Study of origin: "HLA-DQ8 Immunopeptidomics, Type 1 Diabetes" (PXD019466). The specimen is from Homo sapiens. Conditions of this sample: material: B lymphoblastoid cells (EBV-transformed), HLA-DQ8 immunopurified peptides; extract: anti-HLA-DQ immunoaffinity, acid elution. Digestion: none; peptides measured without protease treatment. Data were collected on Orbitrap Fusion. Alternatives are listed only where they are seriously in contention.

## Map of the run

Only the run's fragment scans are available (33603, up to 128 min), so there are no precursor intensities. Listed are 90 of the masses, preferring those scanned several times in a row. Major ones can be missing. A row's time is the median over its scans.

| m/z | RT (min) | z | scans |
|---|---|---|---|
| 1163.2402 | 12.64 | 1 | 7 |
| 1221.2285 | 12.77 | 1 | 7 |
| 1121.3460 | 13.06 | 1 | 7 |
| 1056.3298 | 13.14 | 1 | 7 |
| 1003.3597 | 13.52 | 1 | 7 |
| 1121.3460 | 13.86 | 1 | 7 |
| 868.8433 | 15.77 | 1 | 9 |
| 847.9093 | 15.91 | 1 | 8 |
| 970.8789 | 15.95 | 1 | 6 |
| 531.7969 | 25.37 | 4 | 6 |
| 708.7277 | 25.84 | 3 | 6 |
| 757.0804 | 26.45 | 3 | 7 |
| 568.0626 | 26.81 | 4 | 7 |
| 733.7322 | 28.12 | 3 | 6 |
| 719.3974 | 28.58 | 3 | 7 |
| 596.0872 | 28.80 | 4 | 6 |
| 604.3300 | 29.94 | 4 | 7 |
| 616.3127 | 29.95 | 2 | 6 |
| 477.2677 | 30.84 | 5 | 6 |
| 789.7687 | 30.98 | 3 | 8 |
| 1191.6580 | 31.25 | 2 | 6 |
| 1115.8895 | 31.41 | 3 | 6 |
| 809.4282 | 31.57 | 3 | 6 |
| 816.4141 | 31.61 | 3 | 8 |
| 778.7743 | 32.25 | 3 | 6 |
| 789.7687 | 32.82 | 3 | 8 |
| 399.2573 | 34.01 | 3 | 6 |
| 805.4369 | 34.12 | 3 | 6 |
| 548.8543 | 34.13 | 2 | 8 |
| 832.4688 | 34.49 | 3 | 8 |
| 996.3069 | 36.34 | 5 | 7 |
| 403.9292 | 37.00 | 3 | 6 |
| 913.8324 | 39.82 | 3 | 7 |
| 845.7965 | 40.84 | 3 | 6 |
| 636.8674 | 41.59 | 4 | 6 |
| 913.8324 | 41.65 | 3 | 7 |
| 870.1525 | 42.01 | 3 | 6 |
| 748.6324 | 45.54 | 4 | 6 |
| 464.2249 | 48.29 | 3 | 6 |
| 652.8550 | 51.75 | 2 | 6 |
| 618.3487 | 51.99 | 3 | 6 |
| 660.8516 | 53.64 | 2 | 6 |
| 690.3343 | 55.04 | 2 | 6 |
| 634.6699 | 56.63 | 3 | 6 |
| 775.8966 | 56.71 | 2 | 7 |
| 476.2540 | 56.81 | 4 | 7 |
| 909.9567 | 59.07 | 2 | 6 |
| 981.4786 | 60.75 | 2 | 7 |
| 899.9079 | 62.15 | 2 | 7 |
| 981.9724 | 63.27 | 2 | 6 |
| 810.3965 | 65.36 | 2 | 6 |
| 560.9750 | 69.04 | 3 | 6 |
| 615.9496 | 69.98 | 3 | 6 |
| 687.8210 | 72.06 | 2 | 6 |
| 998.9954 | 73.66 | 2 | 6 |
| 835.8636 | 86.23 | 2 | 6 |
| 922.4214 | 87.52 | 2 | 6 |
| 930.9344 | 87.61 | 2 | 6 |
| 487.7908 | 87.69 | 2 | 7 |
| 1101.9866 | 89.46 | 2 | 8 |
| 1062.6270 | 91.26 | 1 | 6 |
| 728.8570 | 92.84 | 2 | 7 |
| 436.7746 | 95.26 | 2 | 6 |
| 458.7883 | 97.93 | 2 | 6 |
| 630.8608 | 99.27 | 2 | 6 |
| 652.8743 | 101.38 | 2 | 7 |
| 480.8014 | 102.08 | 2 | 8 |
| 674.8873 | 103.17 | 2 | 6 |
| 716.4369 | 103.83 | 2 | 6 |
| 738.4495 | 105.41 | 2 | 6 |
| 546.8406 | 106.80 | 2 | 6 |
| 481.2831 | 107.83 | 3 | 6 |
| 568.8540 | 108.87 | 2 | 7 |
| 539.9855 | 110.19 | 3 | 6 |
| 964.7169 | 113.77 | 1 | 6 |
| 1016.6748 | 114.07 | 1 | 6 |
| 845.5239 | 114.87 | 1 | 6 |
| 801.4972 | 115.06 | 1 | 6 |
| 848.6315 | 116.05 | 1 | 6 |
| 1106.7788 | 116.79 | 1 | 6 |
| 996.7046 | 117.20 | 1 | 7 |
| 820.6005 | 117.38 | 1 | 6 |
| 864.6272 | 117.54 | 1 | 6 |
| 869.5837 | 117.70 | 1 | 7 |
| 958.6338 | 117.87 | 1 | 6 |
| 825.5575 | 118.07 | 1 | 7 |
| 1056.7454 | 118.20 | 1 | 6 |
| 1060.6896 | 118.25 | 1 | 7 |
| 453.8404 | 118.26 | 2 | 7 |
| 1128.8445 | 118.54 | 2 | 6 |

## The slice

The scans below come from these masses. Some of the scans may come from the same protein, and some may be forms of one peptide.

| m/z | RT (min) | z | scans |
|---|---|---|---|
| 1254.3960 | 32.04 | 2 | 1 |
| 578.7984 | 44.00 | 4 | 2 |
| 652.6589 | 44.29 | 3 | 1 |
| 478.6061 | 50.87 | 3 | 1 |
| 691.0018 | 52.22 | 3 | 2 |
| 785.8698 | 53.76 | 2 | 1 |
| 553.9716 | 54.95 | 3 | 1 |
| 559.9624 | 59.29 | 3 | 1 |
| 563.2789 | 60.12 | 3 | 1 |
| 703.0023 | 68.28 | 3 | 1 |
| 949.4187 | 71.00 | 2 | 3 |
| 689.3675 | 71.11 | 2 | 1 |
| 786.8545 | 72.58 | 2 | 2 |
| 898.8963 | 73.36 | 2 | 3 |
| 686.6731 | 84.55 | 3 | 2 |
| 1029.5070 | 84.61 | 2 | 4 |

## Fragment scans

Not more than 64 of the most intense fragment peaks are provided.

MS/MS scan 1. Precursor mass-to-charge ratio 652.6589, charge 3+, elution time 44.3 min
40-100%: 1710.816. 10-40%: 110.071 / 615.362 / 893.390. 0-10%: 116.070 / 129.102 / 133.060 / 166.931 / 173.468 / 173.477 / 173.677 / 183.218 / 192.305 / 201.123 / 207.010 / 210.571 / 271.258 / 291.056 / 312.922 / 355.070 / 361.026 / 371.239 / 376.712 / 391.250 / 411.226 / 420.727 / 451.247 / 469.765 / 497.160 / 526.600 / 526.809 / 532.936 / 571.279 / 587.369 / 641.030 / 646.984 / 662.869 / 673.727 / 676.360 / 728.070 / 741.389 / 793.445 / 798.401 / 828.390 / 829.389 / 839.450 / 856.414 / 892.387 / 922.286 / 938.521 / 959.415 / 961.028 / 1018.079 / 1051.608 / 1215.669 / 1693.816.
Likeliest peptide: RTLPFHSVIYHEDDIN (0.99)
Protein: Disintegrin and metalloproteinase domain-containing protein 10 (ADAM10, O14672)
Interpreted peaks:
* 110.071 = immonium H
* 133.060 = y1
* 371.239 = b3
* 376.712 = b6++
* 411.226 = b7-H2O++
* 469.765 = b8++
* 497.160 = int(HEDD)
* 587.369 = a5
* 615.362 = b5
* 646.984 = parent-NH3+++
* 676.360 = b11++
* 798.401 = b13++
* 839.450 = b7
* 938.521 = b8
* 1051.608 = b9
* 1710.816 = b14

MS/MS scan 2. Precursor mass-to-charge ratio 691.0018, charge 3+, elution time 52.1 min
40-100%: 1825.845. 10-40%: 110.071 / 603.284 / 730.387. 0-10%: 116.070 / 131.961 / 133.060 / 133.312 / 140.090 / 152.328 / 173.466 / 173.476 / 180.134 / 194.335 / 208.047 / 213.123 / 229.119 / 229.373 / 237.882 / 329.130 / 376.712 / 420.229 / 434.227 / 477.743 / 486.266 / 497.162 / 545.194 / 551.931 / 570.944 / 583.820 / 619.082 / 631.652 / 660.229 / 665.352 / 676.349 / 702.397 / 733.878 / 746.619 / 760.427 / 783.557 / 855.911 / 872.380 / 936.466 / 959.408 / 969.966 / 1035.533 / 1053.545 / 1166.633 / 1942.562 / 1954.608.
Against scan 1, the neutral mass is about 115.03 Da heavier. The peaks in common include scan 1's y1. Moved by the same mass, divided by the ion's charge: that scan's b3 to 486.266 (b4 here), b5 to 730.387 (b6 here), b6++ to 434.227 (b7++ here), b8 to 1053.545 (b9 here), b9 to 1166.633 (b10 here).
Likeliest peptide: DRTLPFHSVIYHEDDIN (0.99)
Protein: Disintegrin and metalloproteinase domain-containing protein 10 (ADAM10, O14672)
Interpreted peaks:
* 110.071 = immonium H
* 133.060 = y1
* 229.119 = y2-NH3
* 434.227 = b7++
* 477.743 = b8++
* 486.266 = b4
* 497.162 = int(HEDD)
* 545.194 = int(YHED)
* 583.820 = b10++
* 665.352 = b11++
* 730.387 = b6
* 733.878 = b12++
* 855.911 = b14++
* 936.466 = b8-H2O
* 969.966 = b16++
* 1035.533 = b9-H2O
* 1053.545 = b9
* 1166.633 = b10
* 1825.845 = b15

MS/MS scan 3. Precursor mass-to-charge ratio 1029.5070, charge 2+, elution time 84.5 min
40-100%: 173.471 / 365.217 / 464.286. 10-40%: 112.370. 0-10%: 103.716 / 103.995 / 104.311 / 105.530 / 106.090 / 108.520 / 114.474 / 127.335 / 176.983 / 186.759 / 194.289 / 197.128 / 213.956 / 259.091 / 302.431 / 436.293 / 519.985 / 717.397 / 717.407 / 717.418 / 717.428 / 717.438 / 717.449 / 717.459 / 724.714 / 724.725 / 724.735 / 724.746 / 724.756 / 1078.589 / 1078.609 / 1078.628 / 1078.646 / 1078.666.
Likeliest peptide: VPPAVPGVTFLSGGQSEEEAS (0.90)
Protein: Fructose-bisphosphate aldolase C (ALDOC, P09972)
Interpreted peaks:
* 197.128 = b2
* 365.217 = b4
* 436.293 = a5
* 464.286 = b5
* 717.428 = b8
* 1078.628 = b11

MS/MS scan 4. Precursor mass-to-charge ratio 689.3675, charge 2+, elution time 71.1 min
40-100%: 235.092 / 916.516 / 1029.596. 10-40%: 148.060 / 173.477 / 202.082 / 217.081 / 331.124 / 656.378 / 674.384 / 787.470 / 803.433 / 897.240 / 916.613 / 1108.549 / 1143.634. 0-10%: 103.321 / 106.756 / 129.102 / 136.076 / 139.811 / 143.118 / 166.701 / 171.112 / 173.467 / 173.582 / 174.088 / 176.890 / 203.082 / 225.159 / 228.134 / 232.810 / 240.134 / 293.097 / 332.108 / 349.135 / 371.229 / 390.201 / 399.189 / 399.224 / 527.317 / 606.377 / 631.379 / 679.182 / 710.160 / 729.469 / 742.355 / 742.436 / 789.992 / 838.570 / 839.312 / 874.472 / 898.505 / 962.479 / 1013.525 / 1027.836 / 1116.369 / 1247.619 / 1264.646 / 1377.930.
Likeliest peptide: IGVEKFLELNSE (0.99)
Protein: Disintegrin and metalloproteinase domain-containing protein 10 (ADAM10, O14672)
Interpreted peaks:
* 143.118 = a2
* 148.060 = y1
* 171.112 = b2
* 174.088 = int(NS-CO)
* 202.082 = int(NS)
* 217.081 = y2-H2O
* 228.134 = int(LN)
* 235.092 = y2
* 331.124 = y3-H2O
* 332.108 = y3-NH3
* 349.135 = y3
* 371.229 = a4
* 390.201 = int(FLE)
* 399.224 = b4
* 527.317 = b5
* 656.378 = b6-H2O
* 674.384 = b6
* 787.470 = b7
* 898.505 = b8-H2O
* 916.516 = b8
* 962.479 = y8-NH3
* 1029.596 = b9
* 1108.549 = y9
* 1143.634 = b10
* 1247.619 = y11-NH3
* 1264.646 = y11

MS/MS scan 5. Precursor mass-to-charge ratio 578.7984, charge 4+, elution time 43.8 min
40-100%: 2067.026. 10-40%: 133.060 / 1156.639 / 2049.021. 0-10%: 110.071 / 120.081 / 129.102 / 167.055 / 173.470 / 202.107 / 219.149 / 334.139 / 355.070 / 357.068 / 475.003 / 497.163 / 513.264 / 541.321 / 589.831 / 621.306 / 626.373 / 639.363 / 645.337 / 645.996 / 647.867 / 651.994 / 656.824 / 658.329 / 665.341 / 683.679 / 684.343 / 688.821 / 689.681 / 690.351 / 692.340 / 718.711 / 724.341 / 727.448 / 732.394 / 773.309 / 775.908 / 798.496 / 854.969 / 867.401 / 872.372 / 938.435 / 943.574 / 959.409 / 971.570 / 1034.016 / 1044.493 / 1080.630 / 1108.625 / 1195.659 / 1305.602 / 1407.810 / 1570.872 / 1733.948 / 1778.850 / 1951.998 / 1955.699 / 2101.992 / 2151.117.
Relative to scan 2, this peptide measures about 241.18 Da heavier. The peaks in common include that scan's y1. Moved by the same mass: scan 2's b4 to 727.448 (b6 here), b6 to 971.570 (b8 here), b10 to 1407.810 (b12 here), b15 to 2067.026 (b17 here).
Likeliest peptide: IKDRTLPFHSVIYHEDDIN (0.99)
Protein: Disintegrin and metalloproteinase domain-containing protein 10 (ADAM10, O14672)
Interpreted peaks:
* 110.071 = immonium H
* 120.081 = immonium F
* 133.060 = y1
* 497.163 = int(HEDD)
* 647.867 = b11++
* 689.681 = b17+++
* 727.448 = b6
* 943.574 = a8
* 971.570 = b8
* 1034.016 = b17++
* 1080.630 = a9
* 1108.625 = b9
* 1195.659 = b10
* 1407.810 = b12
* 1570.872 = b13
* 1951.998 = b16
* 2049.021 = b17-H2O
* 2067.026 = b17

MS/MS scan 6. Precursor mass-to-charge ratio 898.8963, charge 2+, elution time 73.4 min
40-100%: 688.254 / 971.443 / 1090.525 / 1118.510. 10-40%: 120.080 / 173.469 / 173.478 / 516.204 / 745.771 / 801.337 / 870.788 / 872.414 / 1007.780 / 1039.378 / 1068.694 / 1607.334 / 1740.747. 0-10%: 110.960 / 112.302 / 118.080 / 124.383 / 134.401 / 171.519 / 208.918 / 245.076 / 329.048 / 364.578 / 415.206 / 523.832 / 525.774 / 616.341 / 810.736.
Likeliest peptide: RDEDGDLVAFSSDEEL (0.90)
Protein: Sequestosome-1 (SQSTM1, Q13501)
Interpreted peaks:
* 120.080 = immonium F
* 245.076 = int(DE)
* 516.204 = b4
* 688.254 = b6
* 801.337 = b7
* 971.443 = b9
* 1118.510 = b10

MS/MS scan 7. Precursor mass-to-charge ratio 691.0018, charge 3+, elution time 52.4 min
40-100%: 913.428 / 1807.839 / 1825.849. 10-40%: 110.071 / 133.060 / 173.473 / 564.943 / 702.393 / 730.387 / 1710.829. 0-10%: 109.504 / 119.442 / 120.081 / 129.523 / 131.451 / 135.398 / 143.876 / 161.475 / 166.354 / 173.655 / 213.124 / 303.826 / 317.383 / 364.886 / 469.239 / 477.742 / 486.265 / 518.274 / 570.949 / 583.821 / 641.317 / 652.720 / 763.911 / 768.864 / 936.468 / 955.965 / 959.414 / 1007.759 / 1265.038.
The same precursor as scan 2 and at about the same time. The peaks in common include scan 2's b4, b6, b8++, b10++, b15 and y1.
Likeliest peptide: DRTLPFHSVIYHEDDIN (0.90)
Protein: Disintegrin and metalloproteinase domain-containing protein 10 (ADAM10, O14672)
Interpreted peaks:
* 110.071 = immonium H
* 120.081 = immonium F
* 133.060 = y1
* 469.239 = b4-NH3
* 477.742 = b8++
* 486.265 = b4
* 518.274 = b9-H2O++
* 583.821 = b10++
* 702.393 = a6
* 730.387 = b6
* 913.428 = b15++
* 936.468 = b8-H2O
* 1710.829 = b14
* 1807.839 = b15-H2O
* 1825.849 = b15

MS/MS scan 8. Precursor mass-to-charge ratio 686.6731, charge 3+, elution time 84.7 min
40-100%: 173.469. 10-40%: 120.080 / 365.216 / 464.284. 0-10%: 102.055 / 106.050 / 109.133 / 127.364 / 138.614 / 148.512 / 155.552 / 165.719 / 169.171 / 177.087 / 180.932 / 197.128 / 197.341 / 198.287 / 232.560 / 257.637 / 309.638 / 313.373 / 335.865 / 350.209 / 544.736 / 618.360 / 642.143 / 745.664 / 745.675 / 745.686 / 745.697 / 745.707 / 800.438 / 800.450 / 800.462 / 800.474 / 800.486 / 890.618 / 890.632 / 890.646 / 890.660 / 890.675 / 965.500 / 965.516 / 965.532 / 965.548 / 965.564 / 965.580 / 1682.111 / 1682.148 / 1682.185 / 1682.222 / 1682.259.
Same neutral mass as scan 3, at another charge and at about the same time. Recurring here: scan 3's b2, b4 and b5.
Likeliest peptide: VPPAVPGVTFLSGGQSEEEAS (0.90)
Protein: Fructose-bisphosphate aldolase C (ALDOC, P09972)
Interpreted peaks:
* 102.055 = immonium E
* 106.050 = y1
* 120.080 = immonium F
* 177.087 = y2
* 197.128 = b2
* 365.216 = b4
* 464.284 = b5
* 618.360 = b7
* 800.462 = b9-H2O
* 965.548 = b10

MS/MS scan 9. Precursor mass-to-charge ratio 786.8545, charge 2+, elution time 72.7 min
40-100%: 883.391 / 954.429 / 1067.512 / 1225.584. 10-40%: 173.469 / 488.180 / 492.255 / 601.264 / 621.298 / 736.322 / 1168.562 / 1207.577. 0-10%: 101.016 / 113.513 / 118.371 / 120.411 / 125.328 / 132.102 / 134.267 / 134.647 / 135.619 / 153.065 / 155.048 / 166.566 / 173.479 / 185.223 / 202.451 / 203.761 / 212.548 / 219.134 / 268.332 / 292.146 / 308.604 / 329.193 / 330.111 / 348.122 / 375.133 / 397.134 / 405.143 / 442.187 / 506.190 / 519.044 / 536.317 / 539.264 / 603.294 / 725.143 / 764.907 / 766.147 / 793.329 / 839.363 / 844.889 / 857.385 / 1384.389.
Likeliest peptide: (+42.01)-ASM(+15.99)GTLAFDEYGRP (0.99)
Protein: T-complex protein 1 subunit epsilon (CCT5, P48643)
Interpreted peaks:
* 329.193 = y3
* 330.111 = b3-H2O
* 348.122 = b3
* 405.143 = b4
* 488.180 = b5-H2O
* 492.255 = y4
* 506.190 = b5
* 601.264 = b6-H2O
* 621.298 = y5
* 736.322 = y6
* 883.391 = y7
* 954.429 = y8
* 1067.512 = y9
* 1168.562 = y10
* 1207.577 = y11-H2O
* 1225.584 = y11

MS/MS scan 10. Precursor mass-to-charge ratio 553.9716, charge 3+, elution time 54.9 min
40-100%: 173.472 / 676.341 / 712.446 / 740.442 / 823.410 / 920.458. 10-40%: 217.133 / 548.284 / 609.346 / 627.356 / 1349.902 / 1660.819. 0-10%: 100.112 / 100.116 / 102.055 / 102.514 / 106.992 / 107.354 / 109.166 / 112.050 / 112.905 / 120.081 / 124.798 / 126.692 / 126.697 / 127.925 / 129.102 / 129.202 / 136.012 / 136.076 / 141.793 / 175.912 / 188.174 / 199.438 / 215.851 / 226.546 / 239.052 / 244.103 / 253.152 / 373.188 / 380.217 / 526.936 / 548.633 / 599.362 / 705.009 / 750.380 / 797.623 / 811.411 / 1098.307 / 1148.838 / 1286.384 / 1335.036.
Likeliest peptide: GVVRGASIPFQFRPE (0.90)
Protein: Calcium-binding and coiled-coil domain-containing protein 2 (CALCOCO2, Q13137)
Interpreted peaks:
* 102.055 = immonium E
* 120.081 = immonium F
* 129.102 = a2
* 373.188 = int(PFQ)
* 548.284 = y4
* 599.362 = a7
* 609.346 = b7-H2O
* 627.356 = b7
* 676.341 = y5
* 712.446 = a8
* 740.442 = b8
* 823.410 = y6
* 920.458 = y7

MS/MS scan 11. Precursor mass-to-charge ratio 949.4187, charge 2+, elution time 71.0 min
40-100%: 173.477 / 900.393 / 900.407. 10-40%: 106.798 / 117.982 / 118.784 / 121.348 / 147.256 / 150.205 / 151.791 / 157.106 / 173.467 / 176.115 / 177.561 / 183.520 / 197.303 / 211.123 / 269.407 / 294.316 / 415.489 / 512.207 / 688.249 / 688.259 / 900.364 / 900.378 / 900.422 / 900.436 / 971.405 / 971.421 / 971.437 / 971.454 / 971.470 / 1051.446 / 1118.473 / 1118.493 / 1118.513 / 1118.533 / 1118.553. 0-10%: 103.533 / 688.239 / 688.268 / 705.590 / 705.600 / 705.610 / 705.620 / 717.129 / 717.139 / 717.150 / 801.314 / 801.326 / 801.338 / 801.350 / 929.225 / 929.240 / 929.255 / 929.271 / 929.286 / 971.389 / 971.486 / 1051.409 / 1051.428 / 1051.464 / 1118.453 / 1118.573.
Against scan 6, the neutral mass is about 101.04 Da heavier. Shared peaks include scan 6's b6, b7, b9 and b10.
Likeliest peptide: RDEDGDLVAFSSDEELT (0.90)
Protein: Sequestosome-1 (SQSTM1, Q13501)
Interpreted peaks:
* 688.249 = b6
* 801.338 = b7
* 900.407 = b8
* 971.437 = b9
* 1118.513 = b10

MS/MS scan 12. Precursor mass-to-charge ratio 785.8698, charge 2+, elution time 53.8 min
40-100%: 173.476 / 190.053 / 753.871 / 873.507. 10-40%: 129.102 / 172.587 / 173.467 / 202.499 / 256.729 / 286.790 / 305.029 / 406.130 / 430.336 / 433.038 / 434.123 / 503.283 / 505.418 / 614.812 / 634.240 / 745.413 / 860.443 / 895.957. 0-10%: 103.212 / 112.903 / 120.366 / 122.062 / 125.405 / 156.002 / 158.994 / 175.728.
Likeliest peptide: (+42.01)-M(+15.99)EDYTKIEKIGEG (0.90)
Protein: Cyclin-dependent kinase 1 (CDK1, P06493)
Interpreted peaks:
* 190.053 = b1
* 406.130 = a3
* 434.123 = b3
* 503.283 = y5
* 634.240 = b5-CH4SO
* 745.413 = y7
* 753.871 = parent-CH4SO++
* 873.507 = y8

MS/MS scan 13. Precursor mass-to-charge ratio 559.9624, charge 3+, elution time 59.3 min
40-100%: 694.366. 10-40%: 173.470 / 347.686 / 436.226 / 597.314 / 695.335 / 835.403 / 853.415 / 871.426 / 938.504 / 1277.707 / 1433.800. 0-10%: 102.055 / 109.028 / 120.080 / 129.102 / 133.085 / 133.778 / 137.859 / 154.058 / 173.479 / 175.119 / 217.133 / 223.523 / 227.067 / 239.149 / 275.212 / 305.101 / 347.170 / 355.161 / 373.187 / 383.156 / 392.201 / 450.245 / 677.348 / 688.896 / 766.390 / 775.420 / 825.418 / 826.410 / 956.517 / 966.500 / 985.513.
Likeliest peptide: EDGVVRGASIPFQFR (0.99)
Protein: Calcium-binding and coiled-coil domain-containing protein 2 (CALCOCO2, Q13137)
Interpreted peaks:
* 102.055 = a1
* 120.080 = immonium F
* 175.119 = y1
* 227.067 = b2-H2O
* 347.686 = y5++
* 373.187 = int(PFQ)
* 383.156 = b4-H2O
* 450.245 = y3
* 597.314 = y4
* 688.896 = y12++
* 694.366 = y5
* 766.390 = b8-H2O
* 853.415 = b9-H2O
* 871.426 = b9
* 966.500 = b10-H2O
* 1277.707 = y11
* 1433.800 = y13

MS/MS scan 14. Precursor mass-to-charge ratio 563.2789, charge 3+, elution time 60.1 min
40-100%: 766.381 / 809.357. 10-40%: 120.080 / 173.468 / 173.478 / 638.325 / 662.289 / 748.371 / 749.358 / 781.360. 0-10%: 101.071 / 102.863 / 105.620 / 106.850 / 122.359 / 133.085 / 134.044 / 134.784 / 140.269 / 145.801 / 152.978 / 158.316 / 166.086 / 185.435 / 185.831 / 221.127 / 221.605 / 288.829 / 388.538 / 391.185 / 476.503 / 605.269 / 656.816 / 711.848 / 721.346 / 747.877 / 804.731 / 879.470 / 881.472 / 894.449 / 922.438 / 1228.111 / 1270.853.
Likeliest peptide: DGRFEGFIQTRGGTF (0.90)
Protein: Disintegrin and metalloproteinase domain-containing protein 10 (ADAM10, O14672)
Interpreted peaks:
* 101.071 = immonium Q
* 120.080 = immonium F
* 166.086 = y1
* 605.269 = b5
* 638.325 = y6
* 662.289 = b6
* 748.371 = y7-H2O
* 749.358 = y7-NH3
* 766.381 = y7
* 781.360 = a7
* 809.357 = b7
* 879.470 = y8
* 894.449 = a8
* 922.438 = b8

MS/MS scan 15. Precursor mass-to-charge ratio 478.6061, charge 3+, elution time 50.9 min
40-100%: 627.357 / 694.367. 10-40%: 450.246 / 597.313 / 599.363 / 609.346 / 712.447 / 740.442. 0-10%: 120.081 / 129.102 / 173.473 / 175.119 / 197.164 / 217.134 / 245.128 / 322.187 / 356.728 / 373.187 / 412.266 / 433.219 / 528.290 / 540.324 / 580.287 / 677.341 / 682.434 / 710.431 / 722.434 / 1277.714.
Against scan 10, the neutral mass is about 226.10 Da lighter. The peaks in common include that scan's b7 and b8. Shifted by that mass: that scan's y4 to 322.187 (y2 here), y5 to 450.246 (y3 here), y6 to 597.313 (y4 here), y7 to 694.367 (y5 here).
Likeliest peptide: GVVRGASIPFQFR (0.99)
Protein: Calcium-binding and coiled-coil domain-containing protein 2 (CALCOCO2, Q13137)
Interpreted peaks:
* 120.081 = immonium F
* 129.102 = a2
* 175.119 = y1
* 217.134 = int(PF-CO)
* 245.128 = int(PF)
* 322.187 = y2
* 373.187 = int(PFQ)
* 412.266 = b4
* 433.219 = y3-NH3
* 450.246 = y3
* 540.324 = b6
* 580.287 = y4-NH3
* 597.313 = y4
* 599.363 = a7
* 609.346 = b7-H2O
* 627.357 = b7
* 677.341 = y5-NH3
* 694.367 = y5
* 712.447 = a8
* 722.434 = b8-H2O
* 740.442 = b8
* 1277.714 = y11

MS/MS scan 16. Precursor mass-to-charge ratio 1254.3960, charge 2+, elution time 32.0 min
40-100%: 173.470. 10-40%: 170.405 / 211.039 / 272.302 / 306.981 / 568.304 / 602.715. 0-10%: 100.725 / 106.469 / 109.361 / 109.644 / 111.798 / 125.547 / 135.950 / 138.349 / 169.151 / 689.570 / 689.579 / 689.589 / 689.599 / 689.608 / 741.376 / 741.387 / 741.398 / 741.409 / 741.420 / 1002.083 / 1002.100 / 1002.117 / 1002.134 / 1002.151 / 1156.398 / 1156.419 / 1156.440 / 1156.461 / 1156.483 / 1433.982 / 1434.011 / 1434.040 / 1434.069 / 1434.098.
Likeliest peptide: no confident match

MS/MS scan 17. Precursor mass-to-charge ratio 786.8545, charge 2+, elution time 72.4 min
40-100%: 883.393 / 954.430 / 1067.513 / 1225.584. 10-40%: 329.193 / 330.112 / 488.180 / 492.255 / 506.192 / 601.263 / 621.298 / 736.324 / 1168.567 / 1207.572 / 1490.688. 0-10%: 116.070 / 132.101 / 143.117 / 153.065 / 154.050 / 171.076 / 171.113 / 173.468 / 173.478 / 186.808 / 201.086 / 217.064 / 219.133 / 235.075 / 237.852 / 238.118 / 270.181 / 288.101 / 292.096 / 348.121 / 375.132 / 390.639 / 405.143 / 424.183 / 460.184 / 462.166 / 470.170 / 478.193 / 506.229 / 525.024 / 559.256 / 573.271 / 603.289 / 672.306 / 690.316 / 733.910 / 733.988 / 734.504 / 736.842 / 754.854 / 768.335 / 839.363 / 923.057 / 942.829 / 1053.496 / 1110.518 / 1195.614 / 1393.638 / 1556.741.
Same precursor as scan 9 and at about the same time. Recurring here: that scan's y4, y5, y6, y7, y8, y9, y10 and y11.
Likeliest peptide: (+42.01)-ASM(+15.99)GTLAFDEYGRP (0.99)
Protein: T-complex protein 1 subunit epsilon (CCT5, P48643)
Interpreted peaks:
* 116.070 = y1
* 201.086 = b2
* 217.064 = int(SM(+15.99)-H2O)
* 235.075 = int(SM(+15.99))
* 292.096 = int(SM(+15.99)G)
* 329.193 = y3
* 330.112 = b3-H2O
* 348.121 = b3
* 405.143 = b4
* 478.193 = a5
* 488.180 = b5-H2O
* 492.255 = y4
* 506.192 = b5
* 601.263 = b6-H2O
* 603.289 = y5-H2O
* 621.298 = y5
* 672.306 = b7-H2O
* 690.316 = b7
* 736.324 = y6
* 754.854 = parent-CH4SO++
* 883.393 = y7
* 954.430 = y8
* 1067.513 = y9
* 1168.567 = y10
* 1207.572 = y11-H2O
* 1225.584 = y11
* 1393.638 = b13-CH4SO

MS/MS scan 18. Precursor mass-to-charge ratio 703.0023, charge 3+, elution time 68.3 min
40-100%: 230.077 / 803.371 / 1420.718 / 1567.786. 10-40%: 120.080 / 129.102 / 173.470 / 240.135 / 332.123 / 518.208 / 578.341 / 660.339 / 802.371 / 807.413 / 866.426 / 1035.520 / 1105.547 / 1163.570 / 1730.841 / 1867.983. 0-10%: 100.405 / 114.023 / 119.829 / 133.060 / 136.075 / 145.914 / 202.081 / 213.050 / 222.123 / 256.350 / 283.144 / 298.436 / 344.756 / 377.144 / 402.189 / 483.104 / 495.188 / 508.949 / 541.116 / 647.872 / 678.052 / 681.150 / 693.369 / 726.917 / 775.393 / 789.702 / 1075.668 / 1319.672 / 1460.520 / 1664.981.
Likeliest peptide: DNFYFTGVQDINDKRFQ (0.99)
Protein: Tartrate-resistant acid phosphatase type 5 (ACP5, P13686)
Interpreted peaks:
* 120.080 = immonium F
* 136.075 = immonium Y
* 202.081 = a2
* 213.050 = b2-NH3
* 230.077 = b2
* 377.144 = b3
* 578.341 = y4
* 660.339 = y11++
* 693.369 = y5
* 775.393 = y13-H2O++
* 807.413 = y6
* 1035.520 = y8
* 1163.570 = y9
* 1319.672 = y11
* 1420.718 = y12
* 1567.786 = y13
* 1730.841 = y14

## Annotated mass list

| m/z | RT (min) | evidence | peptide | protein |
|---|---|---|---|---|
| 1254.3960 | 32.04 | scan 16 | unknown | - |
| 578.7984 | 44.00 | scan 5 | IKDRTLPFHSVIYHEDDIN | ADAM10 |
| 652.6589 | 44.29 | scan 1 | RTLPFHSVIYHEDDIN | ADAM10 |
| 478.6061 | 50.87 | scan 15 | GVVRGASIPFQFR | CALCOCO2 |
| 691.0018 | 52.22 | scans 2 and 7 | DRTLPFHSVIYHEDDIN | ADAM10 |
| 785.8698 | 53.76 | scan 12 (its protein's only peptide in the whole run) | (+42.01)-M(+15.99)EDYTKIEKIGEG | CDK1 (rests on one peptide) |
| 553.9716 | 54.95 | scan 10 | GVVRGASIPFQFRPE | CALCOCO2 |
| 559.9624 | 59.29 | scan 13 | EDGVVRGASIPFQFR | CALCOCO2 |
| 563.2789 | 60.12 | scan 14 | DGRFEGFIQTRGGTF | ADAM10 |
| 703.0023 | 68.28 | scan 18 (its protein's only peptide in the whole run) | DNFYFTGVQDINDKRFQ | ACP5 (rests on one peptide) |
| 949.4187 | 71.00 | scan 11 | RDEDGDLVAFSSDEELT | SQSTM1 |
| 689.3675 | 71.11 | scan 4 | IGVEKFLELNSE | ADAM10 |
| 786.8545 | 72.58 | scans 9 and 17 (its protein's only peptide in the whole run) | (+42.01)-ASM(+15.99)GTLAFDEYGRP | CCT5 (rests on one peptide) |
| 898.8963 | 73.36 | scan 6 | RDEDGDLVAFSSDEEL | SQSTM1 |
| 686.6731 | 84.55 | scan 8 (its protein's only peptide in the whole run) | VPPAVPGVTFLSGGQSEEEAS | ALDOC (rests on one peptide) |
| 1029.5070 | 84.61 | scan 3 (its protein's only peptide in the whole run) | VPPAVPGVTFLSGGQSEEEAS | ALDOC (rests on one peptide) |

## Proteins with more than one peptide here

- Scans 1, 2, 4, 5, 7 and 14: 5 peptides of Disintegrin and metalloproteinase domain-containing protein 10 (ADAM10, O14672). These scans cover residues 121-135, 144-162 and 295-306 of its 748 residues.
- Scans 6 and 11: 2 peptides of Sequestosome-1 (SQSTM1, Q13501). These scans cover residues 68-84 of its 440 residues.
- Scans 10, 13 and 15: 3 peptides of Calcium-binding and coiled-coil domain-containing protein 2 (CALCOCO2, Q13137). These scans cover residues 112-128 of its 446 residues.